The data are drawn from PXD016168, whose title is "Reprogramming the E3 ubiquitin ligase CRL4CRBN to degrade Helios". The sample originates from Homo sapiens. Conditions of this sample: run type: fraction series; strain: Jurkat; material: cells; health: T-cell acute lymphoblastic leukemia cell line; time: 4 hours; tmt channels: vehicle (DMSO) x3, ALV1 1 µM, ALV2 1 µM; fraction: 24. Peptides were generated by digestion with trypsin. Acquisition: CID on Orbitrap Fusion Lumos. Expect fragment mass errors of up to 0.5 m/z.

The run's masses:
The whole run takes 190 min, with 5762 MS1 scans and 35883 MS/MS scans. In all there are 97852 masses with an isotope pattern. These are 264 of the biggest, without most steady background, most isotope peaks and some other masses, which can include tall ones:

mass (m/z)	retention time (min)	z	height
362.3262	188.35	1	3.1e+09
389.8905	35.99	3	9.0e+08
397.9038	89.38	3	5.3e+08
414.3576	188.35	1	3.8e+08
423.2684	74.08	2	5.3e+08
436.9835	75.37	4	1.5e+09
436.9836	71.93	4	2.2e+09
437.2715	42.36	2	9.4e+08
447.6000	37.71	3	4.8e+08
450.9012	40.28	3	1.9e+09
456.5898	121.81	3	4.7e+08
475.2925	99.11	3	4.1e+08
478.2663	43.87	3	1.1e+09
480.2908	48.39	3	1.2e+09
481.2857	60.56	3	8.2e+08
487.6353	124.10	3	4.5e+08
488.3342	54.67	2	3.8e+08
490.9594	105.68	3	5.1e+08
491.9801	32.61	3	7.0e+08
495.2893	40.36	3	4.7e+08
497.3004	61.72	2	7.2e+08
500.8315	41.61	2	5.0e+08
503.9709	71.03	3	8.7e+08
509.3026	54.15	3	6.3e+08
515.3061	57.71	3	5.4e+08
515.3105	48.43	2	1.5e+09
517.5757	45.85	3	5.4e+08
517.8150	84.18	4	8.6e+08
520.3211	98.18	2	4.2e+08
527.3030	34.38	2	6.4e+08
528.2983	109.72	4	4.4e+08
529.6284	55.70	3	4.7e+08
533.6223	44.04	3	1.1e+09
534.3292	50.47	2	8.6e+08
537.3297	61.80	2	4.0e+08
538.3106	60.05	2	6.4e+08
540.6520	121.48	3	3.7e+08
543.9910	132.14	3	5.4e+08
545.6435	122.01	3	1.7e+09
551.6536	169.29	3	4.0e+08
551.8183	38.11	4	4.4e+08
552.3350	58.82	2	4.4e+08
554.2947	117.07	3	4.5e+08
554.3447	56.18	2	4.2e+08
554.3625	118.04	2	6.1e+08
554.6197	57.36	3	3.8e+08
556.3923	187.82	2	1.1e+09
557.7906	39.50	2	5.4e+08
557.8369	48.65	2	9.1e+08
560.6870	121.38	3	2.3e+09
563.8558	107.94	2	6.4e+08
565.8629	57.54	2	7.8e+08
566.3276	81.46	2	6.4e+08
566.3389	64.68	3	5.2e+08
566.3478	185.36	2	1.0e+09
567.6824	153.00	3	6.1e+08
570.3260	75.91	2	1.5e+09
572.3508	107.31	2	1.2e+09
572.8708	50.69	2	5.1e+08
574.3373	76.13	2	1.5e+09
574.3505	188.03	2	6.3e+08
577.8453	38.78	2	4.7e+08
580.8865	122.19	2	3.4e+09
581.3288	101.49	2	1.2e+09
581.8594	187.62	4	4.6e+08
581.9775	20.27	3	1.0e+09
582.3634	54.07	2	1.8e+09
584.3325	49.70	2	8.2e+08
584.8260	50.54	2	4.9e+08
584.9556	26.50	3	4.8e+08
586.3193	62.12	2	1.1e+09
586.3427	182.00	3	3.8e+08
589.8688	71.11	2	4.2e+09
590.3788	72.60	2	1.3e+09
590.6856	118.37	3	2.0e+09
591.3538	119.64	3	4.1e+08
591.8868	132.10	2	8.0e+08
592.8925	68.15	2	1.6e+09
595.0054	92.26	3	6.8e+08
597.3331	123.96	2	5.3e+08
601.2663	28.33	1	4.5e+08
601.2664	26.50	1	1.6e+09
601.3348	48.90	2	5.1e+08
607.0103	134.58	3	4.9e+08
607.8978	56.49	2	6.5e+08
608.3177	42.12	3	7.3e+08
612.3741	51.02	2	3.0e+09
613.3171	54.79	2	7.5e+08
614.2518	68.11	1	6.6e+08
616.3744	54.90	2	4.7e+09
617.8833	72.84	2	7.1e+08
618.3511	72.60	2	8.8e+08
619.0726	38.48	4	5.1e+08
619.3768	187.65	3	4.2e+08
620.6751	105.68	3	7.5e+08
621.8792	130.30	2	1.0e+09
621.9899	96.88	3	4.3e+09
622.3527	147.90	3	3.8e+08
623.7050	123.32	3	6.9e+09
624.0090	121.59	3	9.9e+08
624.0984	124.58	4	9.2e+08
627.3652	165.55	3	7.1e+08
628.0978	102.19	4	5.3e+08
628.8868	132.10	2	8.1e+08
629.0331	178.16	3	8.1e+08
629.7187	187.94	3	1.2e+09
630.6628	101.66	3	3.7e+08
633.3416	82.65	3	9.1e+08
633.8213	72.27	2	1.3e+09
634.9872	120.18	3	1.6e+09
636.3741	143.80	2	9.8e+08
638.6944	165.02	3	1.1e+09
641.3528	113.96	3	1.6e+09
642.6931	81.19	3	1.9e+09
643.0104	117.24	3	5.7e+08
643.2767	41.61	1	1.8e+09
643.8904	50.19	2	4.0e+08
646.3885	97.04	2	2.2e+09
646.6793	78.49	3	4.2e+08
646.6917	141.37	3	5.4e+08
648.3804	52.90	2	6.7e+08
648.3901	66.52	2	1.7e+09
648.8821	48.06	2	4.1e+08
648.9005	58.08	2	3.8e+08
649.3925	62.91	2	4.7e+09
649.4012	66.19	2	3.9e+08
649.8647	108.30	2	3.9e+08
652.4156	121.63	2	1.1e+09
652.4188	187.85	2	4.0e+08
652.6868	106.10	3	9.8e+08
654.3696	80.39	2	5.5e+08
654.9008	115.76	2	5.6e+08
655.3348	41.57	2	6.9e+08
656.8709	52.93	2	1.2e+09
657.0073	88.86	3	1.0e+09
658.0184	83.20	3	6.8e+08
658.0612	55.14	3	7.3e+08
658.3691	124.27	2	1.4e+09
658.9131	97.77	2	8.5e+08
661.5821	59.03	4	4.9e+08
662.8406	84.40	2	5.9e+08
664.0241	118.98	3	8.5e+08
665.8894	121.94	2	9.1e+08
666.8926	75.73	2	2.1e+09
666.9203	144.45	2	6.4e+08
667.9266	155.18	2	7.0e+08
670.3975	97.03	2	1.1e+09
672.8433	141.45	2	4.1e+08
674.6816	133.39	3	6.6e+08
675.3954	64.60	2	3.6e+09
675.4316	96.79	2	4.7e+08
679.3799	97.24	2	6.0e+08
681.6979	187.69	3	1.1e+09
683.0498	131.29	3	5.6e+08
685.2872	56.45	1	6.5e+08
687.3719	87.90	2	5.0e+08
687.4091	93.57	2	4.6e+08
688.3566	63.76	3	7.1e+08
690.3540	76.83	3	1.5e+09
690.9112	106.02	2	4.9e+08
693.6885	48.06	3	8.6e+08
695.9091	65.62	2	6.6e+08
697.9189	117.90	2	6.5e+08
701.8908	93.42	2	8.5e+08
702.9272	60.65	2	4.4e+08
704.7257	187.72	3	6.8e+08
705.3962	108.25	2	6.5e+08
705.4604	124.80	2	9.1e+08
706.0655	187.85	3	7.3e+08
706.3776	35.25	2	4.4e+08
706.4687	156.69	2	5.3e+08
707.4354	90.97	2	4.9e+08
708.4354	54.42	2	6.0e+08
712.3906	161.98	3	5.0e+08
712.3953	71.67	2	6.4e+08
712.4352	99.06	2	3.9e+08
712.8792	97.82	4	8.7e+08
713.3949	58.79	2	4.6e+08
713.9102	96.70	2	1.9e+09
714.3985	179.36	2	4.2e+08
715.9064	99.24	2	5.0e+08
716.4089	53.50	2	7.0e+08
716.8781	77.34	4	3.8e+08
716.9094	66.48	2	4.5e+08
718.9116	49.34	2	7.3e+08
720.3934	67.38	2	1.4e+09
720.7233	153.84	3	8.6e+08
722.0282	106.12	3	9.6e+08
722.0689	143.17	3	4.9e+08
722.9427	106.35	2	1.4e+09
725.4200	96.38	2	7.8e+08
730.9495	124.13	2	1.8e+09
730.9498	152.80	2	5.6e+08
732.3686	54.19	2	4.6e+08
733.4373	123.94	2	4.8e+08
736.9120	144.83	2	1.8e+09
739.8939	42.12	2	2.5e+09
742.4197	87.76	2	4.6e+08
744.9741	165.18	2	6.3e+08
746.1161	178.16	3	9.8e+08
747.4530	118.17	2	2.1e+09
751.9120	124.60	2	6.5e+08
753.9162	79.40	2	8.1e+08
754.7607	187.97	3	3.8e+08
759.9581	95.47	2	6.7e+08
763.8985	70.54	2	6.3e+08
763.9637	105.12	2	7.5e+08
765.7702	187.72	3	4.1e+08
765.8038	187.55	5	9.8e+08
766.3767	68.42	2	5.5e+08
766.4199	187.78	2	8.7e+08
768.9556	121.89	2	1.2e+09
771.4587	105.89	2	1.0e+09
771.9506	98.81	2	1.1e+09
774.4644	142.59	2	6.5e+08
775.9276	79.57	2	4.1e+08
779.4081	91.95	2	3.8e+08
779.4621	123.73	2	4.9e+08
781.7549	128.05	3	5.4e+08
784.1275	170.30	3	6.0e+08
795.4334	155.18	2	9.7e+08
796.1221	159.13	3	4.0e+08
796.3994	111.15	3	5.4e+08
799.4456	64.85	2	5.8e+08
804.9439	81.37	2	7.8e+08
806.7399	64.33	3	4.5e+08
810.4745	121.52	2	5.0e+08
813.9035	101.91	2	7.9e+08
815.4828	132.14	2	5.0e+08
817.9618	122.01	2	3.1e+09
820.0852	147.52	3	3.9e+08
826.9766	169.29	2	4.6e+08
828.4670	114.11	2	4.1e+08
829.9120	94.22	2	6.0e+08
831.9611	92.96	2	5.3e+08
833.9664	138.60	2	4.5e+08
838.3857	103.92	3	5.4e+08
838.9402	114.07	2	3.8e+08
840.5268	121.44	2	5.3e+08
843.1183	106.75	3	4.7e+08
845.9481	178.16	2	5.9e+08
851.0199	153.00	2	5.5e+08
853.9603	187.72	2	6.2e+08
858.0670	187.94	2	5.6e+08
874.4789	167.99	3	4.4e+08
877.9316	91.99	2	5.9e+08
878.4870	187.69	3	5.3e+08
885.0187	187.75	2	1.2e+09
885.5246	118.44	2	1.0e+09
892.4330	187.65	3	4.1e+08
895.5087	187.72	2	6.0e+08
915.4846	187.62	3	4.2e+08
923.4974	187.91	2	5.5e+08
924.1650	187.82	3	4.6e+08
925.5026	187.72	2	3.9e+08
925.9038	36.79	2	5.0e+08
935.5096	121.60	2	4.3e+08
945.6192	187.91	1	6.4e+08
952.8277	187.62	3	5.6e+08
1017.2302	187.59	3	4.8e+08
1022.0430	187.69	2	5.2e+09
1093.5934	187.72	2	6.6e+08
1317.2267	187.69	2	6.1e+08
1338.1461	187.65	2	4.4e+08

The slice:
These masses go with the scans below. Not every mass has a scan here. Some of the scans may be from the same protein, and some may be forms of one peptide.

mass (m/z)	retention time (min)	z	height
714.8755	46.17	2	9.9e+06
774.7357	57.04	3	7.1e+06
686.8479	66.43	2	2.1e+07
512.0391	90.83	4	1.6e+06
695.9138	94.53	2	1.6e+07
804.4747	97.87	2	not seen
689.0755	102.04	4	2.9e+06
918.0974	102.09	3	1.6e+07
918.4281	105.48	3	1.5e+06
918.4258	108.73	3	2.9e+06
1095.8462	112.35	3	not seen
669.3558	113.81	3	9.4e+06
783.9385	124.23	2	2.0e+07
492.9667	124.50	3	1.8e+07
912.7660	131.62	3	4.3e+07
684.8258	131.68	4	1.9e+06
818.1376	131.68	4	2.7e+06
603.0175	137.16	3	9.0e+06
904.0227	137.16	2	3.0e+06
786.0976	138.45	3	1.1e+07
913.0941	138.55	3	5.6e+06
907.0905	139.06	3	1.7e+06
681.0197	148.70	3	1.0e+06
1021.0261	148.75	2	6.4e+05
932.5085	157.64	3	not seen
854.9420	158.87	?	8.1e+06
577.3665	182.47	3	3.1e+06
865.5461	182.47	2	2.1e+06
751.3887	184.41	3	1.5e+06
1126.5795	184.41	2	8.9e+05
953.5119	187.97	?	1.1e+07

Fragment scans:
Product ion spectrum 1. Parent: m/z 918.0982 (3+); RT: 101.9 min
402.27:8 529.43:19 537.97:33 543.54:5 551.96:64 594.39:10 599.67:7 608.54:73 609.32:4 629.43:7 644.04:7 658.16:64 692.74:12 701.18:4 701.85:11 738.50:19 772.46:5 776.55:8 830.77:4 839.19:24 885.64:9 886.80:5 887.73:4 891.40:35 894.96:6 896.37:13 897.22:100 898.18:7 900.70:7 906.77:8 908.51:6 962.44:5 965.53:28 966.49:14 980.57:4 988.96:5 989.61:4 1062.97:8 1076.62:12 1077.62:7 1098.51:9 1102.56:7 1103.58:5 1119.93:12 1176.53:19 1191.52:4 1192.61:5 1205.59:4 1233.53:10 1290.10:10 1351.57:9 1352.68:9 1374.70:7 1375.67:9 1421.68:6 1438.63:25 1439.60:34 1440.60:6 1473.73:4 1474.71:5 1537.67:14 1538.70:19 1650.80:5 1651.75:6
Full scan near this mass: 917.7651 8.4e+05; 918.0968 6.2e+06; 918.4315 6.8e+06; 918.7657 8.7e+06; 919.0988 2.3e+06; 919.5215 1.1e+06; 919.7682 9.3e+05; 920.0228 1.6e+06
Ion assignments: 402.27 y3 +NLR, 629.43 y5 +NI, 776.55 y6 +M[+15.9949], 962.44 y7 +W, 1076.62 y8 +N, 1191.52 y9 +D, 1351.57 y10 +C[+57.0215], 1438.63 y11 +S, 1537.67 y12 +V, 1650.80 y13 +L, 908.51 b6, 965.53 b7 +G, 1102.56 b8 +H, 551.96 b8++, 608.54 b9++ +L, 658.16 b10++ +V, 701.85 b11++ +S, 839.19 b13++ +C[+57.0215]D, 896.37 b14++ +N, 988.96 b15++ +W, 1119.93 b17++ +M[+15.9949]N, 1233.53 b19++ +IN, 1421.68 y11-NH3, 885.64 y14-H2O++, 891.40 b6-NH3, 772.46 b12-H2O++, 692.74 b11-H2O++ or b11-NH3++, 966.49 b7 13C, 1077.62 y8 13C, 1103.58 b8 13C, 1352.68 y10 13C
Potential peptides:
#1 [+229.1629]-NGETYNGHLVSC[+57.0215]DNWM[+15.9949]NINLR (confidence 99%)

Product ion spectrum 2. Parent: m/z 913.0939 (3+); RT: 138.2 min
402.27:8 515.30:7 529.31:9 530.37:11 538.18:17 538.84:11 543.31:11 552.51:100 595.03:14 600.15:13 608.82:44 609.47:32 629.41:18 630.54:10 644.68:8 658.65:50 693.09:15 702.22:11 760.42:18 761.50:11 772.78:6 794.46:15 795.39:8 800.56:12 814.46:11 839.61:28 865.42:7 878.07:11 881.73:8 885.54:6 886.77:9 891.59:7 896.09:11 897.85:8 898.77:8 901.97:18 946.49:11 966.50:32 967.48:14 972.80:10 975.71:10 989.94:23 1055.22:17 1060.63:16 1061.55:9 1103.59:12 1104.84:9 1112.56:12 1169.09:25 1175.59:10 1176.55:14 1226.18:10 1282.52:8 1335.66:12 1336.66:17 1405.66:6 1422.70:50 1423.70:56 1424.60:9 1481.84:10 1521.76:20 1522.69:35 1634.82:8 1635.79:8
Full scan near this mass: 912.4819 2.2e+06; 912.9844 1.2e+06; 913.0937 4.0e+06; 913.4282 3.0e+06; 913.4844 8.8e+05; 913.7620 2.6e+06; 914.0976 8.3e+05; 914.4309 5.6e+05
Relative to scan 1, the neutral mass is about 15.01 Da lighter. The peaks in common include that scan's b9++, b10++, b11++, b13++, y3 and y5.
Ion assignments: 402.27 y3 +NLR, 515.30 y4 +I, 629.41 y5 +N, 760.42 y6 +M, 946.49 y7 +W, 1060.63 y8 +N, 1175.59 y9 +D, 1335.66 y10 +C[+57.0215], 1422.70 y11 +S, 1521.76 y12 +V, 1634.82 y13 +L, 886.77 y14++ +H, 972.80 y16++ +N[+0.9840]G, 530.37 b3 +[+229.1629]-NGE, 794.46 b5 +TY, 966.50 b7 +N[+0.9840]G, 1103.59 b8 +H, 552.51 b8++, 608.82 b9++ +L, 658.65 b10++ +V, 702.22 b11++ +S, 839.61 b13++ +C[+57.0215]D, 1055.22 b16++ +NWM, 1282.52 b20++, 1405.66 y11-NH3, 891.59 b6-H2O, 693.09 b11-H2O++, 772.78 b12-H2O++, 630.54 y5 13C, 795.39 b5 13C, 967.48 b7 13C, 1061.55 y8 13C, 1423.70 y11 13C, 1635.79 y13 13C
Potential peptides:
#1 [+229.1629]-NGETYN[+0.9840]GHLVSC[+57.0215]DNWMNINLR (confidence 90%)

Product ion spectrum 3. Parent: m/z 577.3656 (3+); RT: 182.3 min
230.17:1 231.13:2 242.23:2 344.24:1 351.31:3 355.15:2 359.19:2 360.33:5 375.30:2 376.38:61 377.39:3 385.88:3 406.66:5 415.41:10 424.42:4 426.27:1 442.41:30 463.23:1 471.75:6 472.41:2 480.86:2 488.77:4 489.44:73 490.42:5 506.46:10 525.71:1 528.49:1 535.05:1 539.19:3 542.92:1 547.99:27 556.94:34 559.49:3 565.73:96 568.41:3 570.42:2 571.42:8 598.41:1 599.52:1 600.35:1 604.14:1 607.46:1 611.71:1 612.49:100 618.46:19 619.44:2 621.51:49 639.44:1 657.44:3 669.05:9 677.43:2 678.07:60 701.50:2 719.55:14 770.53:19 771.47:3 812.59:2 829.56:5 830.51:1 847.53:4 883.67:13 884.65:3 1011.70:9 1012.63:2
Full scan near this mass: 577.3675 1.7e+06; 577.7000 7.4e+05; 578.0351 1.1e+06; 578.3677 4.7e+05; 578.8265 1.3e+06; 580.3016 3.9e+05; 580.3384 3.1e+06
Ion assignments: 376.38 y1 +K[+229.1629], 489.44 y2 +L, 618.46 y3 +E, 719.55 y4 +T, 360.33 y4++, 847.53 y5 +Q, 424.42 y5++, 570.42 b3 +[+229.1629]-VQL, 657.44 b4 +S, 770.53 b5 +L, 385.88 b5++, 883.67 b6 +L, 442.41 b6++, 1011.70 b7 +Q, 506.46 b7++, 556.94 b8++ +T, 621.51 b9++ +E, 678.07 b10++ +L, 829.56 y5-H2O, 415.41 y5-H2O++, 547.99 b8-H2O++, 612.49 b9-H2O++, 669.05 b10-H2O++, 571.42 p-H2O+++, 377.39 y1 13C, 490.42 y2 13C, 619.44 y3 13C, 771.47 b5 13C, 830.51 y5-H2O 13C, 884.65 b6 13C, 1012.63 b7 13C
Potential peptides:
#1 [+229.1629]-VQLSLLQTELK[+229.1629] (confidence 99%)

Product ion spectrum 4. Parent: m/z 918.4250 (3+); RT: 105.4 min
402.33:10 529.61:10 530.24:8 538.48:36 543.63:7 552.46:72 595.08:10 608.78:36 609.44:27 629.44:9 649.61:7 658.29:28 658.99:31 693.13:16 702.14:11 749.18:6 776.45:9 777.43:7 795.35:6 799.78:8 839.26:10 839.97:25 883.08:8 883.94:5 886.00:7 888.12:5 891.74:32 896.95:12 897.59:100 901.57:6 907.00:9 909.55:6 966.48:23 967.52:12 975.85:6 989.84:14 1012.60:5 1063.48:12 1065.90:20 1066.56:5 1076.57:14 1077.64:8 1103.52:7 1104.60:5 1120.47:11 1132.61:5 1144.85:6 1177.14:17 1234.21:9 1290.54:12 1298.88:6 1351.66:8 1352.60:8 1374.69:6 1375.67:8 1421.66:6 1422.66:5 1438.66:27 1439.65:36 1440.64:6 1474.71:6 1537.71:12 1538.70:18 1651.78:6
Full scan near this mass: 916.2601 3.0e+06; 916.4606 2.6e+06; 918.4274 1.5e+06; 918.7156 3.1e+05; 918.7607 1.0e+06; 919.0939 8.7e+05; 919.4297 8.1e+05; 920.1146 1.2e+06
Relative to scan 1, the neutral mass is about 0.98 Da heavier. Recurring here: that scan's b13++, y3, y5, y6, y8, y10, y11 and y12.
Ion assignments: 402.33 y3 +NLR, 629.44 y5 +NI, 776.45 y6 +M[+15.9949], 1076.57 y8 +NW, 1351.66 y10 +C[+57.0215]D, 1438.66 y11 +S, 1537.71 y12 +V, 530.24 b3 +[+229.1629]-NGE, 909.55 b6 +TYN[+0.9840], 966.48 b7 +G, 1103.52 b8 +H, 552.46 b8++, 608.78 b9++ +L, 658.29 b10++ +V, 702.14 b11++ +S, 839.26 b13++ +C[+57.0215]D, 989.84 b15++ +NW, 1120.47 b17++ +M[+15.9949]N, 1290.54 b20++ +INL, 1421.66 y11-NH3, 693.13 b11-H2O++, 967.52 b7 13C, 1077.64 y8 13C, 1104.60 b8 13C, 1352.60 y10 13C, 1422.66 y11-NH3 13C
Potential peptides:
#1 [+229.1629]-NGETYN[+0.9840]GHLVSC[+57.0215]DNWM[+15.9949]NINLR (confidence 55%)
#2 [+229.1629]-N[+0.9840]GETYNGHLVSC[+57.0215]DNWM[+15.9949]NINLR (confidence 30%)
#3 another sequence or form (confidence 15%)
The site of the modification is ambiguous.

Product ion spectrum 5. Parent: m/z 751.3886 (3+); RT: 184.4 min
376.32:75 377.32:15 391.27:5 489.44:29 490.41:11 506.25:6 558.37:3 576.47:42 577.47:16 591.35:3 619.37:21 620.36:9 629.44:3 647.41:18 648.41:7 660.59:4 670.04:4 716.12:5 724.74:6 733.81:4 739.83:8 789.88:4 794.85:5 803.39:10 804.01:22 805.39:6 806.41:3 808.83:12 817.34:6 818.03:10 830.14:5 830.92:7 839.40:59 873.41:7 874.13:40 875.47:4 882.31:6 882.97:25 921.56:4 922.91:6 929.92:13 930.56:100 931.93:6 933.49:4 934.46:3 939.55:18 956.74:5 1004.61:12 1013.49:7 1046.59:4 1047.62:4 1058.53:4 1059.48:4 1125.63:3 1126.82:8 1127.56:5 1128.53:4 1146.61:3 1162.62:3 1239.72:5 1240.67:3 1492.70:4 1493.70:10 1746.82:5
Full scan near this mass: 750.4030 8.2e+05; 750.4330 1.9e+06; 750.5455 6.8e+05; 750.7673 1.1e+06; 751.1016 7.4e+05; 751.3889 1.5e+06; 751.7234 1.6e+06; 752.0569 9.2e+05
Ion assignments: 376.32 y1 +K[+229.1629], 489.44 y2 +L, 576.47 y3 +S, 647.41 y4 +A, 875.47 y6 +DL, 1004.61 y7 +E, 660.59 y10++ +LDS, 874.13 y14++, 391.27 b3 +NLY, 506.25 b4 +D, 619.37 b5 +I, 805.39 b7 +GE, 933.49 b8 +Q, 1046.59 b9 +L, 1492.70 b13, 803.39 b14++ +L, 558.37 y3-H2O, 629.44 y4-H2O, 873.41 b16-H2O++, 929.92 b17-H2O++, 591.35 a5, 808.83 y13-H2O++ or y13-NH3++, 377.32 y1 13C, 490.41 y2 13C, 577.47 y3 13C, 620.36 b5 13C, 806.41 b7 13C, 934.46 b8 13C
Potential peptides:
#1 NLYDIGEQLDSEDLASLK[+229.1629] (confidence 99%)

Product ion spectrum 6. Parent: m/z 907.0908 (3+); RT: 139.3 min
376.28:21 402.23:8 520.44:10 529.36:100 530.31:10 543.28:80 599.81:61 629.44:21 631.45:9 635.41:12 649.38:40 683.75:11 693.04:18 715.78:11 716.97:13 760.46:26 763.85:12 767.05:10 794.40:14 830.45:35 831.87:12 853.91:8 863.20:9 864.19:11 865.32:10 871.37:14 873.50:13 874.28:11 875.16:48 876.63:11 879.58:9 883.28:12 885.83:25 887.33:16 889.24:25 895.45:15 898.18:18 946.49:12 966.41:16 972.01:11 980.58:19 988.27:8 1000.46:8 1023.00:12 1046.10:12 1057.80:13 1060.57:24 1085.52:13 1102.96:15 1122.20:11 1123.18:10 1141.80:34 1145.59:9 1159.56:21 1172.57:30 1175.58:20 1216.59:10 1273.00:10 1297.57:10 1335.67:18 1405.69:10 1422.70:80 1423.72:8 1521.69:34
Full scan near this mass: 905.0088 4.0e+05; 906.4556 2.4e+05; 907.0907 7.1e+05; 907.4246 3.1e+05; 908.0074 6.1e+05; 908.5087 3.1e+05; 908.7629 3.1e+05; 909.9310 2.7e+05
Compared with scan 2, this peptide measures about 18.01 Da lighter. The peaks in common include that scan's y5, y6, y7, y8, y9, y10, y11 and y12. Moved by the same mass, divided by the ion's charge: scan 2's b8 to 1085.52, b8++ to 543.28, b9++ to 599.81, b10++ to 649.38, b11++ to 693.04.
Ion assignments: 402.23 y3 +NLR, 629.44 y5 +NI, 760.46 y6 +M, 946.49 y7 +W, 1060.57 y8 +N, 1175.58 y9 +D, 1335.67 y10 +C[+57.0215], 1422.70 y11 +S, 1521.69 y12 +V, 631.45 b4, 794.40 b5 +Y, 1085.52 b8 +N[-17.0265]GH, 543.28 b8++, 599.81 b9++ +L, 1297.57 b10 +V, 649.38 b10++, 693.04 b11++ +S, 830.45 b13++ +C[+57.0215]D, 887.33 b14++ +N, 980.58 b15++ +W, 1046.10 b16++ +M, 1102.96 b17++ +N, 1159.56 b18++ +I, 1216.59 b19++ +N, 1273.00 b20++ +L, 873.50 b6-H2O, 763.85 b12-H2O++, 1423.72 y11 13C
Potential peptides:
#1 [+229.1629]-NGETYN[-17.0265]GHLVSC[+57.0215]DNWMNINLR (confidence 70%)
#2 another sequence or form (confidence 30%)

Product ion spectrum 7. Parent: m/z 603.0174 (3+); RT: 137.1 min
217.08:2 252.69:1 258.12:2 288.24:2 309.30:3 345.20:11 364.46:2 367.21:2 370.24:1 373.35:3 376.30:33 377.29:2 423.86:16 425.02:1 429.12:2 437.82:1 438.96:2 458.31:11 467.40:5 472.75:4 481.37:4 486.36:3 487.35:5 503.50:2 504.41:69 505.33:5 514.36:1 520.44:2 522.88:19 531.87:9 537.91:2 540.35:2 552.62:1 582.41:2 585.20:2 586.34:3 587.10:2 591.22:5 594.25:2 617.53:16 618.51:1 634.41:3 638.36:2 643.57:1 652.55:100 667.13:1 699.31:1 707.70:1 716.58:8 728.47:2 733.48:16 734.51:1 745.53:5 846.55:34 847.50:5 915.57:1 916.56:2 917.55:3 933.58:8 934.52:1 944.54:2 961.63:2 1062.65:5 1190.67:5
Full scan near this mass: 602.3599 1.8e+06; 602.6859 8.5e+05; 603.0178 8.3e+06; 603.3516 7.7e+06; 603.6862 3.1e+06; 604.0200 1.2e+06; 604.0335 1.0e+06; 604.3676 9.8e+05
Ion assignments: 376.30 y1 +K[+229.1629], 504.41 y2 +Q, 617.53 y3 +L, 309.30 y3++, 745.53 y4 +Q, 373.35 y4++, 961.63 y6 +SE, 481.37 y6++, 634.41 b3 +[+229.1629]-EFQ, 733.48 b4 +V, 846.55 b5 +I, 423.86 b5++, 933.58 b6 +S, 467.40 b6++, 1062.65 b7 +E, 531.87 b7++, 1190.67 b8 +Q, 652.55 b9++ +L, 486.36 y2-H2O, 487.35 y2-NH3, 916.56 b6-NH3, 458.31 b6-H2O++, 522.88 b7-H2O++, 377.29 y1 13C, 505.33 y2 13C, 618.51 y3 13C, 734.51 b4 13C, 847.50 b5 13C, 934.52 b6 13C
Potential peptides:
#1 [+229.1629]-EFQVISEQLQK[+229.1629] (confidence 99%)

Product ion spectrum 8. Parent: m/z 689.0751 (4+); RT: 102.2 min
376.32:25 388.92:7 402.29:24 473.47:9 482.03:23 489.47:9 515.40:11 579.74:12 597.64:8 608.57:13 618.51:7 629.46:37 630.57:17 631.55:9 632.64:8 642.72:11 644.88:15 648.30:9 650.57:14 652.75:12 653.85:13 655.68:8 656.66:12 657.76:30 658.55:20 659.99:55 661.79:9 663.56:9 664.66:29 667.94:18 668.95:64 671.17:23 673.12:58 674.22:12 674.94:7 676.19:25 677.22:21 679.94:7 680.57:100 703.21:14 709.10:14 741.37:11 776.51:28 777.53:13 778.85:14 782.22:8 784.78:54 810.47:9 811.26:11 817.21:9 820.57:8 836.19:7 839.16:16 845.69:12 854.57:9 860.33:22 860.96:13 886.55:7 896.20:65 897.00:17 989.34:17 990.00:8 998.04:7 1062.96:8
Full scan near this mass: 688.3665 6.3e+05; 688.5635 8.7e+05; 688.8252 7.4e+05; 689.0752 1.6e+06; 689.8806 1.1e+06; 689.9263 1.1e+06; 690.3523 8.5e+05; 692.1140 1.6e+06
Ion assignments: 402.29 y3 +NLR, 515.40 y4 +I, 629.46 y5 +N, 776.51 y6 +M[+15.9949], 388.92 y6++, 482.03 y7++ +W, 784.78 y19+++, 608.57 b9++, 839.16 b13++, 896.20 b14++ +N, 989.34 b15++ +W, 630.57 y5 13C, 777.53 y6 13C
Potential peptides:
#1 [+229.1629]-NGETYNGHLVSC[+57.0215]DNWM[+15.9949]NINLR isolated at M+1 (confidence 50%)
#2 [+229.1629]-N[+0.9840]GETYNGHLVSC[+57.0215]DNWM[+15.9949]NINLR (confidence 35%)
#3 [+229.1629]-NGETYN[+0.9840]GHLVSC[+57.0215]DNWM[+15.9949]NINLR (confidence 10%)
A deamidated peptide is hard to tell from a heavier isotope of the unmodified one.

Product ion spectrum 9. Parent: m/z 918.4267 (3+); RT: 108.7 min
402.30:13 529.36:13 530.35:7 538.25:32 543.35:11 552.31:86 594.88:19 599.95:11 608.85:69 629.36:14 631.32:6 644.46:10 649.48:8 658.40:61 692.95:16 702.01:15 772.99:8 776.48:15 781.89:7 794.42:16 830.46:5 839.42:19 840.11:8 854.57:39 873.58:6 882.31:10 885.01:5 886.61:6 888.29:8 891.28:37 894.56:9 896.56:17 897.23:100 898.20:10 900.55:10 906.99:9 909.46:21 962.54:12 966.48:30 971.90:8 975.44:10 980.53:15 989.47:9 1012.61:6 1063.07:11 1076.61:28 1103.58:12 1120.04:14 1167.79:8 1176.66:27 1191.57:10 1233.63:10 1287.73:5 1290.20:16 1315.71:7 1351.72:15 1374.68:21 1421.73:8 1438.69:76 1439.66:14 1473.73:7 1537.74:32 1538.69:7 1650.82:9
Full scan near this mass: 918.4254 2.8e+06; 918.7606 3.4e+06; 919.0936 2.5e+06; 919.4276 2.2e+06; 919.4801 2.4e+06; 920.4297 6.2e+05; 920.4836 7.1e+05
Compared with scan 1, this peptide measures about 0.99 Da heavier. Recurring here: scan 1's y6, y7, y8, y9, y10, y11, y12 and y13.
Ion assignments: 402.30 y3 +NLR, 629.36 y5 +NI, 776.48 y6 +M[+15.9949], 962.54 y7 +W, 1076.61 y8 +N, 1191.57 y9 +D, 1351.72 y10 +C[+57.0215], 1438.69 y11 +S, 1537.74 y12 +V, 1650.82 y13 +L, 894.56 y14++ +H, 530.35 b3 +[+229.1629]-NGE, 631.32 b4 +T, 794.42 b5 +Y, 909.46 b6 +N[+0.9840], 966.48 b7 +G, 1103.58 b8 +H, 552.31 b8++, 608.85 b9++ +L, 1315.71 b10 +V, 658.40 b10++, 702.01 b11++ +S, 781.89 b12++ +C[+57.0215], 839.42 b13++ +D, 896.56 b14++ +N, 989.47 b15++ +W, 1063.07 b16++ +M[+15.9949], 1120.04 b17++ +N, 1176.66 b18++ +I, 1233.63 b19++ +N, 1290.20 b20++ +L, 1421.73 y11-NH3, 649.48 b10-H2O++, 692.95 b11-H2O++, 772.99 b12-H2O++, 830.46 b13-H2O++, 1167.79 b18-H2O++, 1287.73 a10, 980.53 y16++ or b15-H2O++, 1439.66 y11 13C, 1538.69 y12 13C
Potential peptides:
#1 [+229.1629]-NGETYN[+0.9840]GHLVSC[+57.0215]DNWM[+15.9949]NINLR (confidence 99%)

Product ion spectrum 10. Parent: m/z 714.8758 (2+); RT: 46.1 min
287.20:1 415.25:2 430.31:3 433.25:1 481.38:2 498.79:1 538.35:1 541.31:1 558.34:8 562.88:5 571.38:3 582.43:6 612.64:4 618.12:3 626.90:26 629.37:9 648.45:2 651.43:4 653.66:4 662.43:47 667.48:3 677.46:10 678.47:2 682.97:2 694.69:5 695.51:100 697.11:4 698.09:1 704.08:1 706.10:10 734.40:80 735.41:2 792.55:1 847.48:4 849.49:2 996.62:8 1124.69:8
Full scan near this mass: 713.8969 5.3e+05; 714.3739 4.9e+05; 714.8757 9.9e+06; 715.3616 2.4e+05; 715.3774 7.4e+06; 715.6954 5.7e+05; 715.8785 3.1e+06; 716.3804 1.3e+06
Ion assignments: 433.25 y4, 734.40 y7 +PGF, 847.48 y8 +I, 481.38 b2 +[+229.1629]-NH, 582.43 b3 +T, 695.51 b4 +I, 792.55 b5 +P, 996.62 b7 +GF, 1124.69 b8 +Q, 562.88 b8++, 626.90 b9++ +Q, 662.43 b10++ +A, 677.46 b4-H2O, 667.48 a4, 706.10 p-H2O++, 735.41 y7 13C
Potential peptides:
#1 [+229.1629]-NHTIPGFQQAS (confidence 99%)

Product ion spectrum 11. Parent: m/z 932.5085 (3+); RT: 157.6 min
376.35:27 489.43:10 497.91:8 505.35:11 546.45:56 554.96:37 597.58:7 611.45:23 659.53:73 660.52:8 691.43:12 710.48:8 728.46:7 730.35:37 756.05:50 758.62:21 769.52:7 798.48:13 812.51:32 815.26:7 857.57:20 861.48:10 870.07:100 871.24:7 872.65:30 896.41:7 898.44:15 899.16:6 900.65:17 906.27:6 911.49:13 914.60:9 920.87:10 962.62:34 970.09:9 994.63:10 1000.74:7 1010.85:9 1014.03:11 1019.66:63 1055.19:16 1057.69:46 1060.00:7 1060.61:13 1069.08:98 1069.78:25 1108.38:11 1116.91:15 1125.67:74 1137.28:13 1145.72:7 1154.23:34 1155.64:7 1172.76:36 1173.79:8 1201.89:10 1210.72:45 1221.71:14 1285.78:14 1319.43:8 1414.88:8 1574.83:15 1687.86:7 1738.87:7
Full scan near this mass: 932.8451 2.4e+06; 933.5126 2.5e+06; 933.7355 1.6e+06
Ion assignments: 376.35 y1 +K[+229.1629], 489.43 y2 +L, 546.45 y3 +G, 659.53 y4 +I, 758.62 y5 +V, 872.65 y6 +N, 1000.74 y7 +Q, 1057.69 y8 +G, 1172.76 y9 +N[+0.9840], 1285.78 y10 +I, 1414.88 y11 +E, 1574.83 y12 +C[+57.0215], 1687.86 y13 +I, 970.09 y15++ +HN, 728.46 b5, 857.57 b6 +E, 994.63 b7 +H, 497.91 b7++, 554.96 b8++ +N, 1221.71 b9 +I, 611.45 b9++, 691.43 b10++ +C[+57.0215], 756.05 b11++ +E, 812.51 b12++ +I, 1738.87 b13 +N[+0.9840], 870.07 b13++, 898.44 b14++ +G, 962.62 b15++ +Q, 1019.66 b16++ +N, 1069.08 b17++ +V, 1125.67 b18++ +I, 1154.23 b19++ +G, 1210.72 b20++ +L, 1155.64 y9-NH3, 710.48 b5-H2O, 1060.00 b17-H2O++, 1116.91 b18-H2O++, 1201.89 b20-H2O++, 660.52 y4 13C, 1173.79 y9 13C
Potential peptides:
#1 [+229.1629]-NGLLTEHNIC[+57.0215]EIN[+0.9840]GQNVIGLK[+229.1629] (confidence 99%)

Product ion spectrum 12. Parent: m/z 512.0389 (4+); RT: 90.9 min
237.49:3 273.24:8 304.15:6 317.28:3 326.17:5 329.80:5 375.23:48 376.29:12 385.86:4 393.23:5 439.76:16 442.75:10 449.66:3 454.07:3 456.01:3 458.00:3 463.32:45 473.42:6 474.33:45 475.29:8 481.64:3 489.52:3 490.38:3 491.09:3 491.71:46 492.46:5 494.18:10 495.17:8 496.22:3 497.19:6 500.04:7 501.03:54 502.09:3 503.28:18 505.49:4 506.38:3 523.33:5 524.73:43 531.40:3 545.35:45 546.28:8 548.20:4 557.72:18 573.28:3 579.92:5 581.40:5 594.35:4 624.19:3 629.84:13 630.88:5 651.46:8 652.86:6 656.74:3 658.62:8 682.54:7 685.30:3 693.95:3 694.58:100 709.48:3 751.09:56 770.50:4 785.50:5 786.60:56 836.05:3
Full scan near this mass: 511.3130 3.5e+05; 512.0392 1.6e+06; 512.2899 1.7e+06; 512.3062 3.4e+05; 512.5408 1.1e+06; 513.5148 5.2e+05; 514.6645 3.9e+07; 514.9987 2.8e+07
Ion assignments: 304.15 y2 +ER, 375.23 y3 +A, 474.33 y4 +V, 545.35 y5 +A, 652.86 y12++, 709.48 y13++ +L, 594.35 b9++, 439.76 b10+++ +E, 694.58 b11++ +A, 463.32 b11+++, 751.09 b12++ +L, 501.03 b12+++, 786.60 b13++ +A, 524.73 b13+++, 836.05 b14++ +V, 557.72 b14+++, 376.29 y3 13C, 475.29 y4 13C, 546.28 y5 13C
Potential peptides:
#1 [+229.1629]-VLVSLGHHDEALAVAER (confidence 99%)

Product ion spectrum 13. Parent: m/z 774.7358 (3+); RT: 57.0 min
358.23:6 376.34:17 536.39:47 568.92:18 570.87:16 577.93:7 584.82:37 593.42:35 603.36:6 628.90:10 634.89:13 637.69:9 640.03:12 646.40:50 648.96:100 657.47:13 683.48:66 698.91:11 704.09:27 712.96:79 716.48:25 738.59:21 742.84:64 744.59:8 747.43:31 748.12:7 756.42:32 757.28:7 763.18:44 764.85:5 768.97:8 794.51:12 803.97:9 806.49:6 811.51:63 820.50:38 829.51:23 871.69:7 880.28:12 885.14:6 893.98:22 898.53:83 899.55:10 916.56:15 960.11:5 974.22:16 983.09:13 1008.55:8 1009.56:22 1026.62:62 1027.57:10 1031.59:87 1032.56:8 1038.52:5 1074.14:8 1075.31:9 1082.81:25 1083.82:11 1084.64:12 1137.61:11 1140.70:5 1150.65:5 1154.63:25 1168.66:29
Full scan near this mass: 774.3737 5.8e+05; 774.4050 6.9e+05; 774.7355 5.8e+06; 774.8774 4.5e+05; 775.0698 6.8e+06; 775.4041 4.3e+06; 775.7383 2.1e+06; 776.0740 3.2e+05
Ion assignments: 376.34 y1 +K[+229.1629], 536.39 y2 +C[+57.0215], 683.48 y3 +F, 811.51 y4 +Q, 898.53 y5 +S, 1026.62 y6 +Q, 1154.63 y7 +Q, 577.93 y7++, 646.40 y8++ +H, 747.43 y10++ +SD, 803.97 y11++ +L, 593.42 y13+++ +GI, 983.09 y15++ +TS, 603.36 b4, 716.48 b5 +I, 829.51 b6 +L, 916.56 b7 +S, 1031.59 b8 +D, 1168.66 b9 +H, 584.82 b9++, 648.96 b10++ +Q, 712.96 b11++ +Q, 756.42 b12++ +S, 820.50 b13++ +Q, 893.98 b14++ +F, 794.51 y4-NH3, 1008.55 y6-H2O, 1009.56 y6-NH3, 1137.61 y7-NH3, 738.59 y10-H2O++, 1150.65 b9-H2O, 640.03 b10-H2O++, 885.14 b14-H2O++, 704.09 y9++ or b11-H2O++, 974.22 b15++ or y15-H2O++, 768.97 p-H2O+++, 1027.57 y6 13C, 1032.56 b8 13C
Potential peptides:
#1 [+229.1629]-QTSGILSDHQQSQFC[+57.0215]K[+229.1629] (confidence 99%)

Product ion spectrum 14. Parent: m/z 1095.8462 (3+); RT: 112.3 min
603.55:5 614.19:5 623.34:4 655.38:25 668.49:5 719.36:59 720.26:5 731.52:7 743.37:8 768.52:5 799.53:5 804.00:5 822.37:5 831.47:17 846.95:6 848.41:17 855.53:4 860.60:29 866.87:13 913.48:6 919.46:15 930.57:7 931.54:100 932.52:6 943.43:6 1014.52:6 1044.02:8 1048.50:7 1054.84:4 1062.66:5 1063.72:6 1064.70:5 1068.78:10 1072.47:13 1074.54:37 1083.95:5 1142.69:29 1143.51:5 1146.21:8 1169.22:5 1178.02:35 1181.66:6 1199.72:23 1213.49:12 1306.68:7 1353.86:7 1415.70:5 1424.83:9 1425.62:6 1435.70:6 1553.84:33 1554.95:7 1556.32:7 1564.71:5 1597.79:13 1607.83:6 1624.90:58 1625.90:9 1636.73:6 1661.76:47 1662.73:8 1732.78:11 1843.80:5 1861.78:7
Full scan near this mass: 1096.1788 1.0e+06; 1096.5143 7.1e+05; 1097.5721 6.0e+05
Ion assignments: 719.36 y5, 848.41 y6 +E, 919.46 y7 +A, 1048.50 y8 +E, 1306.68 y10 +EE, 1435.70 y11 +E, 1564.71 y12 +E, 1661.76 y13 +P, 831.47 y13++, 1732.78 y14 +A, 866.87 y14++, 1861.78 y15 +E, 1044.02 y18++ +PGA, 1072.47 y19++ +G, 1178.02 y21++ +PN, 1213.49 y22++ +A, 1415.70 y25++ +FQE, 603.55 b3 +[+229.1629]-ILF, 731.52 b4 +Q, 860.60 b5 +E, 1142.69 b8 +APN, 1199.72 b9 +G, 1353.86 b11 +PG, 1424.83 b12 +A, 1553.84 b13 +E, 1624.90 b14 +A, 1556.32 b26++, 822.37 y13-H2O++, 1843.80 y15-H2O, 1169.22 y21-H2O++, 913.48 b6-H2O, 1181.66 b9-H2O, 768.52 b13-H2O++, 1607.83 b14-NH3, 931.54 b6 or y15++, 720.26 y5 13C, 1143.51 b8 13C, 1554.95 b13 13C, 1625.90 b14 13C, 1662.73 y13 13C
Potential peptides:
#1 [+229.1629]-ILFQEAPNGPGAEAPEEEEEAEPYM[+15.9949]HR (confidence 99%)

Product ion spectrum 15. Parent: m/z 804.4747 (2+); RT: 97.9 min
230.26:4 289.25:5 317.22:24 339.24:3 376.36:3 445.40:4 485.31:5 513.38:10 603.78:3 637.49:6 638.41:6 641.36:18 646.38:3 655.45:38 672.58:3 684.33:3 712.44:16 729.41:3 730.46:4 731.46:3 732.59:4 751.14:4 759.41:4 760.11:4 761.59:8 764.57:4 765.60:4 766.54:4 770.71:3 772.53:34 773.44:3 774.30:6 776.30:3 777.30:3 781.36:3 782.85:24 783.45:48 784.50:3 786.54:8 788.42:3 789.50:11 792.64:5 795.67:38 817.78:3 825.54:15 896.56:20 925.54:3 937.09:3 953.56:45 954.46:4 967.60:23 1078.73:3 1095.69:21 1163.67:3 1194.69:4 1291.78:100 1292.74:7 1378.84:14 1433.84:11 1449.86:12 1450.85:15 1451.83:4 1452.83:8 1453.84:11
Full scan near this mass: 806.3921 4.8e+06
Ion assignments: 445.40 y4, 655.45 y6 +PL, 783.45 y7 +Q, 896.56 y8 +L, 967.60 y9 +A, 1095.69 y10 +Q, 1194.69 y11 +V, 1291.78 y12 +P, 646.38 y12++, 513.38 b3 +[+229.1629]-SPV, 641.36 b4 +Q, 712.44 b5 +A, 825.54 b6 +L, 953.56 b7 +Q, 1163.67 b9 +PL, 1433.84 b12 +QAA, 638.41 y6-NH3, 766.54 y7-NH3, 289.25 a1, 485.31 a3, 317.22 y3 or b1, 795.67 p-H2O++, 784.50 y7 13C, 954.46 b7 13C, 1292.74 y12 13C
Potential peptides:
#1 [+229.1629]-SPVQALQPLQAAR (confidence 99%)

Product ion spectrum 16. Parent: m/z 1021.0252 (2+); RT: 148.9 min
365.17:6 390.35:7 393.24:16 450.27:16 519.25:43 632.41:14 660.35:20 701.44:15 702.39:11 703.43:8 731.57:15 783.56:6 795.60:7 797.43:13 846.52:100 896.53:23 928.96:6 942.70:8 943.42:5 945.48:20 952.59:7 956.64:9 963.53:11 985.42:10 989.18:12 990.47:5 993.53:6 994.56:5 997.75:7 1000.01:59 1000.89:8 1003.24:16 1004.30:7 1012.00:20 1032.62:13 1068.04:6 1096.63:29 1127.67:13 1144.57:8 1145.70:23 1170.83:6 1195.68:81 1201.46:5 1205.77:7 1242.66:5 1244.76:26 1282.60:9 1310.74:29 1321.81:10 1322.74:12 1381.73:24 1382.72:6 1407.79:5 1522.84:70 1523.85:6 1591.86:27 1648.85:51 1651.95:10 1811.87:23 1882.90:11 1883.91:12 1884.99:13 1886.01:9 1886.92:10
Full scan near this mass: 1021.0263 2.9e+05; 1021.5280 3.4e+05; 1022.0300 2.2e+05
Ion assignments: 390.35 y3 +QSR, 519.25 y4 +Q[+0.9840], 797.43 y6 +YD, 896.53 y7 +V, 1096.63 y9 +SI, 1195.68 y10 +V, 1310.74 y11 +D, 1381.73 y12 +A, 1591.86 y14 +PI, 1648.85 y15 +G, 393.24 b1 +[+229.1629]-Y, 450.27 b2 +G, 660.35 b4 +PI, 731.57 b5 +A, 846.52 b6 +D, 945.48 b7 +V, 1032.62 b8 +S, 1145.70 b9 +I, 1244.76 b10 +V, 1407.79 b11 +Y, 1522.84 b12 +D, 1651.95 b13 +Q[+0.9840], 1127.67 b9-H2O, 365.17 a1, 632.41 a4, 1012.00 p-H2O++, 1382.72 y12 13C, 1523.85 b12 13C
Potential peptides:
#1 [+229.1629]-YGPIADVSIVYDQ[+0.9840]QSR (confidence 95%)

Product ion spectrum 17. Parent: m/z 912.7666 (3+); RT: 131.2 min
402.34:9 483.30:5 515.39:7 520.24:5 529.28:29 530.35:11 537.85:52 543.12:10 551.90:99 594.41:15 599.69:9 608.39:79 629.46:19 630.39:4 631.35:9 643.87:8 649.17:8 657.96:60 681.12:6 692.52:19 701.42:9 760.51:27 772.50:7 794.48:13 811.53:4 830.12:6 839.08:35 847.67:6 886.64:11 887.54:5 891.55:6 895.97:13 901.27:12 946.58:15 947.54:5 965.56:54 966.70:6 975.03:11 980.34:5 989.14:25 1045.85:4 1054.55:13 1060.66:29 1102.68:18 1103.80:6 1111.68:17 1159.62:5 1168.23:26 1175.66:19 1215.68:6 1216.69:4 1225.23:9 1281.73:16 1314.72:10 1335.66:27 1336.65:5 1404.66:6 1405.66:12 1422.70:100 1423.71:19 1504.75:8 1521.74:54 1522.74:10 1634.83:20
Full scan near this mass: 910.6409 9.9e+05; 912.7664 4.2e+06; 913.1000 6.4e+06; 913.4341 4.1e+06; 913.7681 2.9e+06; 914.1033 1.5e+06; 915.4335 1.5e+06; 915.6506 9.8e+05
Compared with scan 2, the neutral mass is about 0.98 Da lighter. Recurring here: that scan's y7, y8, y9, y10, y11, y12, y13 and y14++.
Ion assignments: 402.34 y3 +NLR, 515.39 y4 +I, 629.46 y5 +N, 760.51 y6 +M, 946.58 y7 +W, 1060.66 y8 +N, 1175.66 y9 +D, 1335.66 y10 +C[+57.0215], 1422.70 y11 +S, 1521.74 y12 +V, 1634.83 y13 +L, 886.64 y14++ +H, 631.35 b4, 794.48 b5 +Y, 965.56 b7 +NG, 483.30 b7++, 551.90 b8++ +H, 1215.68 b9 +L, 608.39 b9++, 1314.72 b10 +V, 657.96 b10++, 701.42 b11++ +S, 839.08 b13++ +C[+57.0215]D, 895.97 b14++ +N, 989.14 b15++ +W, 1054.55 b16++ +M, 1111.68 b17++ +N, 1168.23 b18++ +I, 1225.23 b19++ +N, 1281.73 b20++ +L, 1404.66 y11-H2O, 1405.66 y11-NH3, 1504.75 y12-NH3, 891.55 b6-NH3, 692.52 b11-H2O++, 772.50 b12-H2O++, 830.12 b13-H2O++, 1102.68 b8 or b17-H2O++, 630.39 y5 13C, 966.70 b7 13C, 1216.69 b9 13C, 1336.65 y10 13C, 1423.71 y11 13C, 1522.74 y12 13C
Potential peptides:
#1 [+229.1629]-NGETYNGHLVSC[+57.0215]DNWMNINLR (confidence 99%)

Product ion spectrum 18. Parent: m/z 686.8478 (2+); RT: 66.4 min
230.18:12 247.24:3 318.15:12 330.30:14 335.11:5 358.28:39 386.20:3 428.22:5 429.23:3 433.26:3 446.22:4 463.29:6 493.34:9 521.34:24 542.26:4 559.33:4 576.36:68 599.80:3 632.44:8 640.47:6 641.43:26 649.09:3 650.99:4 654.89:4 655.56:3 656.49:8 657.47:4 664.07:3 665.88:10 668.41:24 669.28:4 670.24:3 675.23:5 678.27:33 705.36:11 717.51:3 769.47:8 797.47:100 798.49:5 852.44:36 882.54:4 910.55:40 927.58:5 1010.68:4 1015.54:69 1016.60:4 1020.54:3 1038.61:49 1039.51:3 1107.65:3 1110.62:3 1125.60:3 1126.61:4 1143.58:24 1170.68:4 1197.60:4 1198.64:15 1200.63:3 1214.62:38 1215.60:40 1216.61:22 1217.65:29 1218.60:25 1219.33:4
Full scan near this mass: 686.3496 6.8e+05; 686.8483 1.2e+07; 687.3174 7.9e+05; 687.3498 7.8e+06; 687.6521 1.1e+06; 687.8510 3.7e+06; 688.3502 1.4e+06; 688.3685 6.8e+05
Ion assignments: 335.11 y2 +C[+57.0215]R, 463.29 y3 +Q, 576.36 y4 +L, 705.36 y5 +E, 852.44 y6 +F, 1015.54 y7 +Y, 358.28 b1 +[+229.1629]-Q, 521.34 b2 +Y, 668.41 b3 +F, 797.47 b4 +E, 910.55 b5 +L, 1038.61 b6 +Q, 1198.64 b7 +C[+57.0215], 318.15 y2-NH3, 446.22 y3-NH3, 559.33 y4-NH3, 1020.54 b6-H2O, 330.30 a1, 493.34 a2, 640.47 a3, 769.47 a4, 882.54 a5, 1010.68 a6, 1170.68 a7, 678.27 p-H2O++, 669.28 b3 13C, 798.49 b4 13C, 1016.60 y7 13C, 1039.51 b6 13C
Potential peptides:
#1 [+229.1629]-QYFELQC[+57.0215]R (confidence 99%)

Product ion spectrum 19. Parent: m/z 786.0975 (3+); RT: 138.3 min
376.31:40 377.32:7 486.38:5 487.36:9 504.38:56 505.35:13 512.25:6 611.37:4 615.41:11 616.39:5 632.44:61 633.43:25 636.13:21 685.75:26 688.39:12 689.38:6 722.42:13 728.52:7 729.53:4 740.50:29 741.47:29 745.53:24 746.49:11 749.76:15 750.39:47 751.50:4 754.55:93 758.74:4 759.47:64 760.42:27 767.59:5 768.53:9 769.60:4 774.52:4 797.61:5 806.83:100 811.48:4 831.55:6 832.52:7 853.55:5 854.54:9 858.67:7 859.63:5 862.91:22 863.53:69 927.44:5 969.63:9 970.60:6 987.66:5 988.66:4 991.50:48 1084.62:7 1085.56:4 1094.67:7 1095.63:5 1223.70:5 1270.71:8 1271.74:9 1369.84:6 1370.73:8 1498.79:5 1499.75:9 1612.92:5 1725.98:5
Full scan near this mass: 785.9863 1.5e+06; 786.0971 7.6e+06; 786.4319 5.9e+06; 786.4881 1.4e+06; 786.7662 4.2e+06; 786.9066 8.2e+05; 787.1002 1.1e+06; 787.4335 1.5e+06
Ion assignments: 376.31 y1 +K[+229.1629], 504.38 y2 +Q, 632.44 y3 +Q, 745.53 y4 +L, 858.67 y5 +L, 987.66 y6 +E, 688.39 b4, 759.47 b5 +A, 1084.62 b8 +PLD, 1270.71 b10 +GE, 636.13 b10++, 1498.79 b12 +VE, 749.76 b12++, 806.83 b13++ +L, 862.91 b14++ +L, 991.50 b16++ +QQ, 486.38 y2-H2O, 487.36 y2-NH3, 615.41 y3-NH3, 728.52 y4-NH3, 1370.73 y10-NH3, 797.61 b13-H2O++, 685.75 b11++ or y10-H2O++, 969.63 b7 or y6-H2O, 377.32 y1 13C, 505.35 y2 13C, 616.39 y3-NH3 13C, 633.43 y3 13C, 689.38 b4 13C, 729.53 y4-NH3 13C, 746.49 y4 13C, 760.42 b5 13C, 859.63 y5 13C, 988.66 y6 13C, 1085.56 b8 13C
Potential peptides:
#1 [+229.1629]-DSQQAPLDGEVELLQQK[+229.1629] (confidence 99%)

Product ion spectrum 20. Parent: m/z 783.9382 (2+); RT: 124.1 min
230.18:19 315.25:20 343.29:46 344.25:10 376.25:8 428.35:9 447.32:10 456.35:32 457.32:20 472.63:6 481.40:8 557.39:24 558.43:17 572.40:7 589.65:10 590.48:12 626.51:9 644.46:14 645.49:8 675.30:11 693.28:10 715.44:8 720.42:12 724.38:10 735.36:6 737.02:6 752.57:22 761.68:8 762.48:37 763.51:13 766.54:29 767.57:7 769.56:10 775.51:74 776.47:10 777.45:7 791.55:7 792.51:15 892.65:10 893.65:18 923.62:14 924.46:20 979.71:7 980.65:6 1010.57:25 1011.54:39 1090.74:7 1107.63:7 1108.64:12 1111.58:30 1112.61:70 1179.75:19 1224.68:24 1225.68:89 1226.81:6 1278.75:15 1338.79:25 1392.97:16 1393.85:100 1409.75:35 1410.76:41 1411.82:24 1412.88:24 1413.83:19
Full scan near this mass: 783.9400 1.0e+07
Ion assignments: 675.30 y6, 776.47 y7 +T, 923.62 y8 +F, 1010.57 y9 +S, 1111.58 y10 +T, 1224.68 y11 +L, 343.29 b1 +[+229.1629]-L, 456.35 b2 +L, 557.39 b3 +T, 644.46 b4 +S, 791.55 b5 +F, 892.65 b6 +T, 979.71 b7 +S, 1107.63 b8 +Q, 626.51 b4-H2O, 1090.74 b8-NH3, 315.25 a1, 428.35 a2
Potential peptides:
#1 [+229.1629]-LLTSFTSQAVDR (confidence 99%)

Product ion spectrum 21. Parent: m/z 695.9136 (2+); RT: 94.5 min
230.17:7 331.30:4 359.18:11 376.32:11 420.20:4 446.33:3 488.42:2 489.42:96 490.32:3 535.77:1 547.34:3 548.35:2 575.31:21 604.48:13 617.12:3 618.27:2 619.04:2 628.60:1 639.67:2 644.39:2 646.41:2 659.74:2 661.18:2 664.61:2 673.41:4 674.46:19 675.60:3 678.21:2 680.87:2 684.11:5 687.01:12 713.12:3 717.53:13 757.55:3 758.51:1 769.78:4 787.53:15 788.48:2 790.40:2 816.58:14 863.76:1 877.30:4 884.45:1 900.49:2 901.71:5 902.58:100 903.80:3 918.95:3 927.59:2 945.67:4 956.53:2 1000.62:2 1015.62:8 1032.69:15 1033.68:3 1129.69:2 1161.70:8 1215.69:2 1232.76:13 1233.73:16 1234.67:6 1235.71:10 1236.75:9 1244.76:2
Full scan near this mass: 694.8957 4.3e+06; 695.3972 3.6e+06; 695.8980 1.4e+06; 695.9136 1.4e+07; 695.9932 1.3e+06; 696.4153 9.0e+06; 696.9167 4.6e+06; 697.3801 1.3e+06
Ion assignments: 376.32 y1 +K[+229.1629], 489.42 y2 +L, 604.48 y3 +D, 717.53 y4 +L, 816.58 y5 +V, 945.67 y6 +E, 1032.69 y7 +S, 359.18 b1 +[+229.1629]-E, 446.33 b2 +S, 575.31 b3 +E, 674.46 b4 +V, 787.53 b5 +L, 902.58 b6 +D, 1015.62 b7 +L, 927.59 y6-H2O, 331.30 a1, 547.34 a3, 646.41 a4, 687.01 p-H2O++, 490.32 y2 13C, 675.60 b4 13C, 788.48 b5 13C, 1033.68 y7 13C
Potential peptides:
#1 [+229.1629]-ESEVLDLK[+229.1629] (confidence 99%)

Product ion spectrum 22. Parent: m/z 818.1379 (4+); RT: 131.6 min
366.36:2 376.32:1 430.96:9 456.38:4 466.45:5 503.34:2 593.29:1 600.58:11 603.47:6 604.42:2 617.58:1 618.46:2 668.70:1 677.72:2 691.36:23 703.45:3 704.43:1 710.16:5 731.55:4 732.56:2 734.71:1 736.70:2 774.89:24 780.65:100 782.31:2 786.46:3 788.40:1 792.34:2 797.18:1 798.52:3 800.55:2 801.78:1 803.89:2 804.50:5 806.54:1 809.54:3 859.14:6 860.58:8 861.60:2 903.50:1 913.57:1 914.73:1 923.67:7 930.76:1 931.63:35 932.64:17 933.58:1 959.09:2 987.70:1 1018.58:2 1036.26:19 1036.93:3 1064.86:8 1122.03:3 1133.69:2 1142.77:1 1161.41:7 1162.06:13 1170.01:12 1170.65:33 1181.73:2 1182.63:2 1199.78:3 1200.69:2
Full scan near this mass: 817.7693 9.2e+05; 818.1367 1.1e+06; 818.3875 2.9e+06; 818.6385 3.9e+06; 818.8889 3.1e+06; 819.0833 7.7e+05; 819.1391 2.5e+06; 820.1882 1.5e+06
Compared with scan 14, the neutral mass is about 15.99 Da lighter. Shared peaks include that scan's b3, b4, b5 and b9. Shifted by that mass, divided by the ion's charge: scan 14's y5 to 703.45, y14++ to 859.14, y18++ to 1036.26, y19++ to 1064.86, y21++ to 1170.01.
Ion assignments: 703.45 y5, 774.89 y12++, 859.14 y14++ +AP, 923.67 y15++ +E, 959.09 y16++ +A, 1036.26 y18++ +PG, 691.36 y18+++, 1064.86 y19++ +G, 1170.01 y21++ +PN, 780.65 y21+++, 456.38 b2 +[+229.1629]-IL, 603.47 b3 +F, 731.55 b4 +Q, 860.58 b5 +E, 430.96 b5++, 931.63 b6 +A, 1199.78 b9 +PNG, 600.58 b9++, 1181.73 b9-H2O, 604.42 b3 13C, 704.43 y5 13C, 732.56 b4 13C, 932.64 b6 13C, 1182.63 b9-H2O 13C, 1200.69 b9 13C
Potential peptides:
#1 [+229.1629]-ILFQEAPNGPGAEAPEEEEEAEPYMHR (confidence 99%)

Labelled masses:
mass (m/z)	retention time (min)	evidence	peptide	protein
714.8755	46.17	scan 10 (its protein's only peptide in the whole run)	[+229.1629]-NHTIPGFQQAS	SRA1 (rests on one peptide)
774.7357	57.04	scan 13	[+229.1629]-QTSGILSDHQQSQFC[+57.0215]K[+229.1629]	CASP8 (or a close relative)
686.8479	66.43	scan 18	[+229.1629]-QYFELQC[+57.0215]R	TAOK2
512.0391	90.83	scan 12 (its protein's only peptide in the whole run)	[+229.1629]-VLVSLGHHDEALAVAER	TTC28 (rests on one peptide)
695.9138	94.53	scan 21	[+229.1629]-ESEVLDLK[+229.1629]	PCNT
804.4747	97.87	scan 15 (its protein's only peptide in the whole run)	[+229.1629]-SPVQALQPLQAAR	HROB (rests on one peptide)
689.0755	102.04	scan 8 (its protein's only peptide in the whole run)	[+229.1629]-NGETYNGHLVSC[+57.0215]DNWM[+15.9949]NINLR isolated at M+1 (uncertain)	LSM4 (rests on one peptide)
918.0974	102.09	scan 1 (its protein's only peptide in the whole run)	[+229.1629]-NGETYNGHLVSC[+57.0215]DNWM[+15.9949]NINLR	LSM4 (rests on one peptide)
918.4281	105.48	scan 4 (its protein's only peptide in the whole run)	[+229.1629]-NGETYN[+0.9840]GHLVSC[+57.0215]DNWM[+15.9949]NINLR (site uncertain)	LSM4 (rests on one peptide)
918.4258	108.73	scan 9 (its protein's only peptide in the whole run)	[+229.1629]-NGETYN[+0.9840]GHLVSC[+57.0215]DNWM[+15.9949]NINLR	LSM4 (rests on one peptide)
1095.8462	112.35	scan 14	[+229.1629]-ILFQEAPNGPGAEAPEEEEEAEPYM[+15.9949]HR	TAOK2
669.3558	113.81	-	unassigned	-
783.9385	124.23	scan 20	[+229.1629]-LLTSFTSQAVDR	PCNT
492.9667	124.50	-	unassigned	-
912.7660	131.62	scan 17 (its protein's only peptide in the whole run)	[+229.1629]-NGETYNGHLVSC[+57.0215]DNWMNINLR	LSM4 (rests on one peptide)
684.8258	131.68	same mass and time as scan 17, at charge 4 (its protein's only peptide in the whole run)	[+229.1629]-NGETYNGHLVSC[+57.0215]DNWMNINLR	LSM4 (rests on one peptide)
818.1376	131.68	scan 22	[+229.1629]-ILFQEAPNGPGAEAPEEEEEAEPYMHR	TAOK2
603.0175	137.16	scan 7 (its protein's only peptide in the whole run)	[+229.1629]-EFQVISEQLQK[+229.1629]	GPBP1 (rests on one peptide)
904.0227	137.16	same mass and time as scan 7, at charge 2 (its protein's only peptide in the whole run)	[+229.1629]-EFQVISEQLQK[+229.1629]	GPBP1 (rests on one peptide)
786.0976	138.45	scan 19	[+229.1629]-DSQQAPLDGEVELLQQK[+229.1629]	PCNT
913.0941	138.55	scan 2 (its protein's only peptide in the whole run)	[+229.1629]-NGETYN[+0.9840]GHLVSC[+57.0215]DNWMNINLR	LSM4 (rests on one peptide)
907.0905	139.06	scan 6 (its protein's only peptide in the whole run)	[+229.1629]-NGETYN[-17.0265]GHLVSC[+57.0215]DNWMNINLR (uncertain)	LSM4, if the peptide is right (rests on one peptide)
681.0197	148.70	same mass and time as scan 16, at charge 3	[+229.1629]-YGPIADVSIVYDQ[+0.9840]QSR	TRA2B
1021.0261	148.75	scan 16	[+229.1629]-YGPIADVSIVYDQ[+0.9840]QSR	TRA2B
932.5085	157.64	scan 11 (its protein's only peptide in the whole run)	[+229.1629]-NGLLTEHNIC[+57.0215]EIN[+0.9840]GQNVIGLK[+229.1629]	SDCBP (rests on one peptide)
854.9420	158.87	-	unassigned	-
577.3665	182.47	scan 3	[+229.1629]-VQLSLLQTELK[+229.1629]	PCNT
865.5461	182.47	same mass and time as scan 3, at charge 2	[+229.1629]-VQLSLLQTELK[+229.1629]	PCNT
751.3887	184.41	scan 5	NLYDIGEQLDSEDLASLK[+229.1629]	CASP8 (or a close relative)
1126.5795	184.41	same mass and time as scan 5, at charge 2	NLYDIGEQLDSEDLASLK[+229.1629]	CASP8 (or a close relative)
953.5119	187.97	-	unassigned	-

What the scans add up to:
- Scans 3, 19, 20 and 21: 4 peptides of Pericentrin (PCNT, O95613). These scans cover residues 679-689, 1519-1535, 1652-1659 and 2988-2999 of its 3336 residues.
- Scans 5 and 13: 2 peptides of Isoform 5 of Caspase-8 (CASP8, Q14790-5). These scans cover residues 6-23 and 209-224 of its 235 residues. Each could also come from a close relative.
- Scans 14, 18 and 22: 2 peptides of Serine/threonine-protein kinase TAO2 (TAOK2, Q9UL54). These scans cover residues 315-341 and 637-644 of its 1235 residues.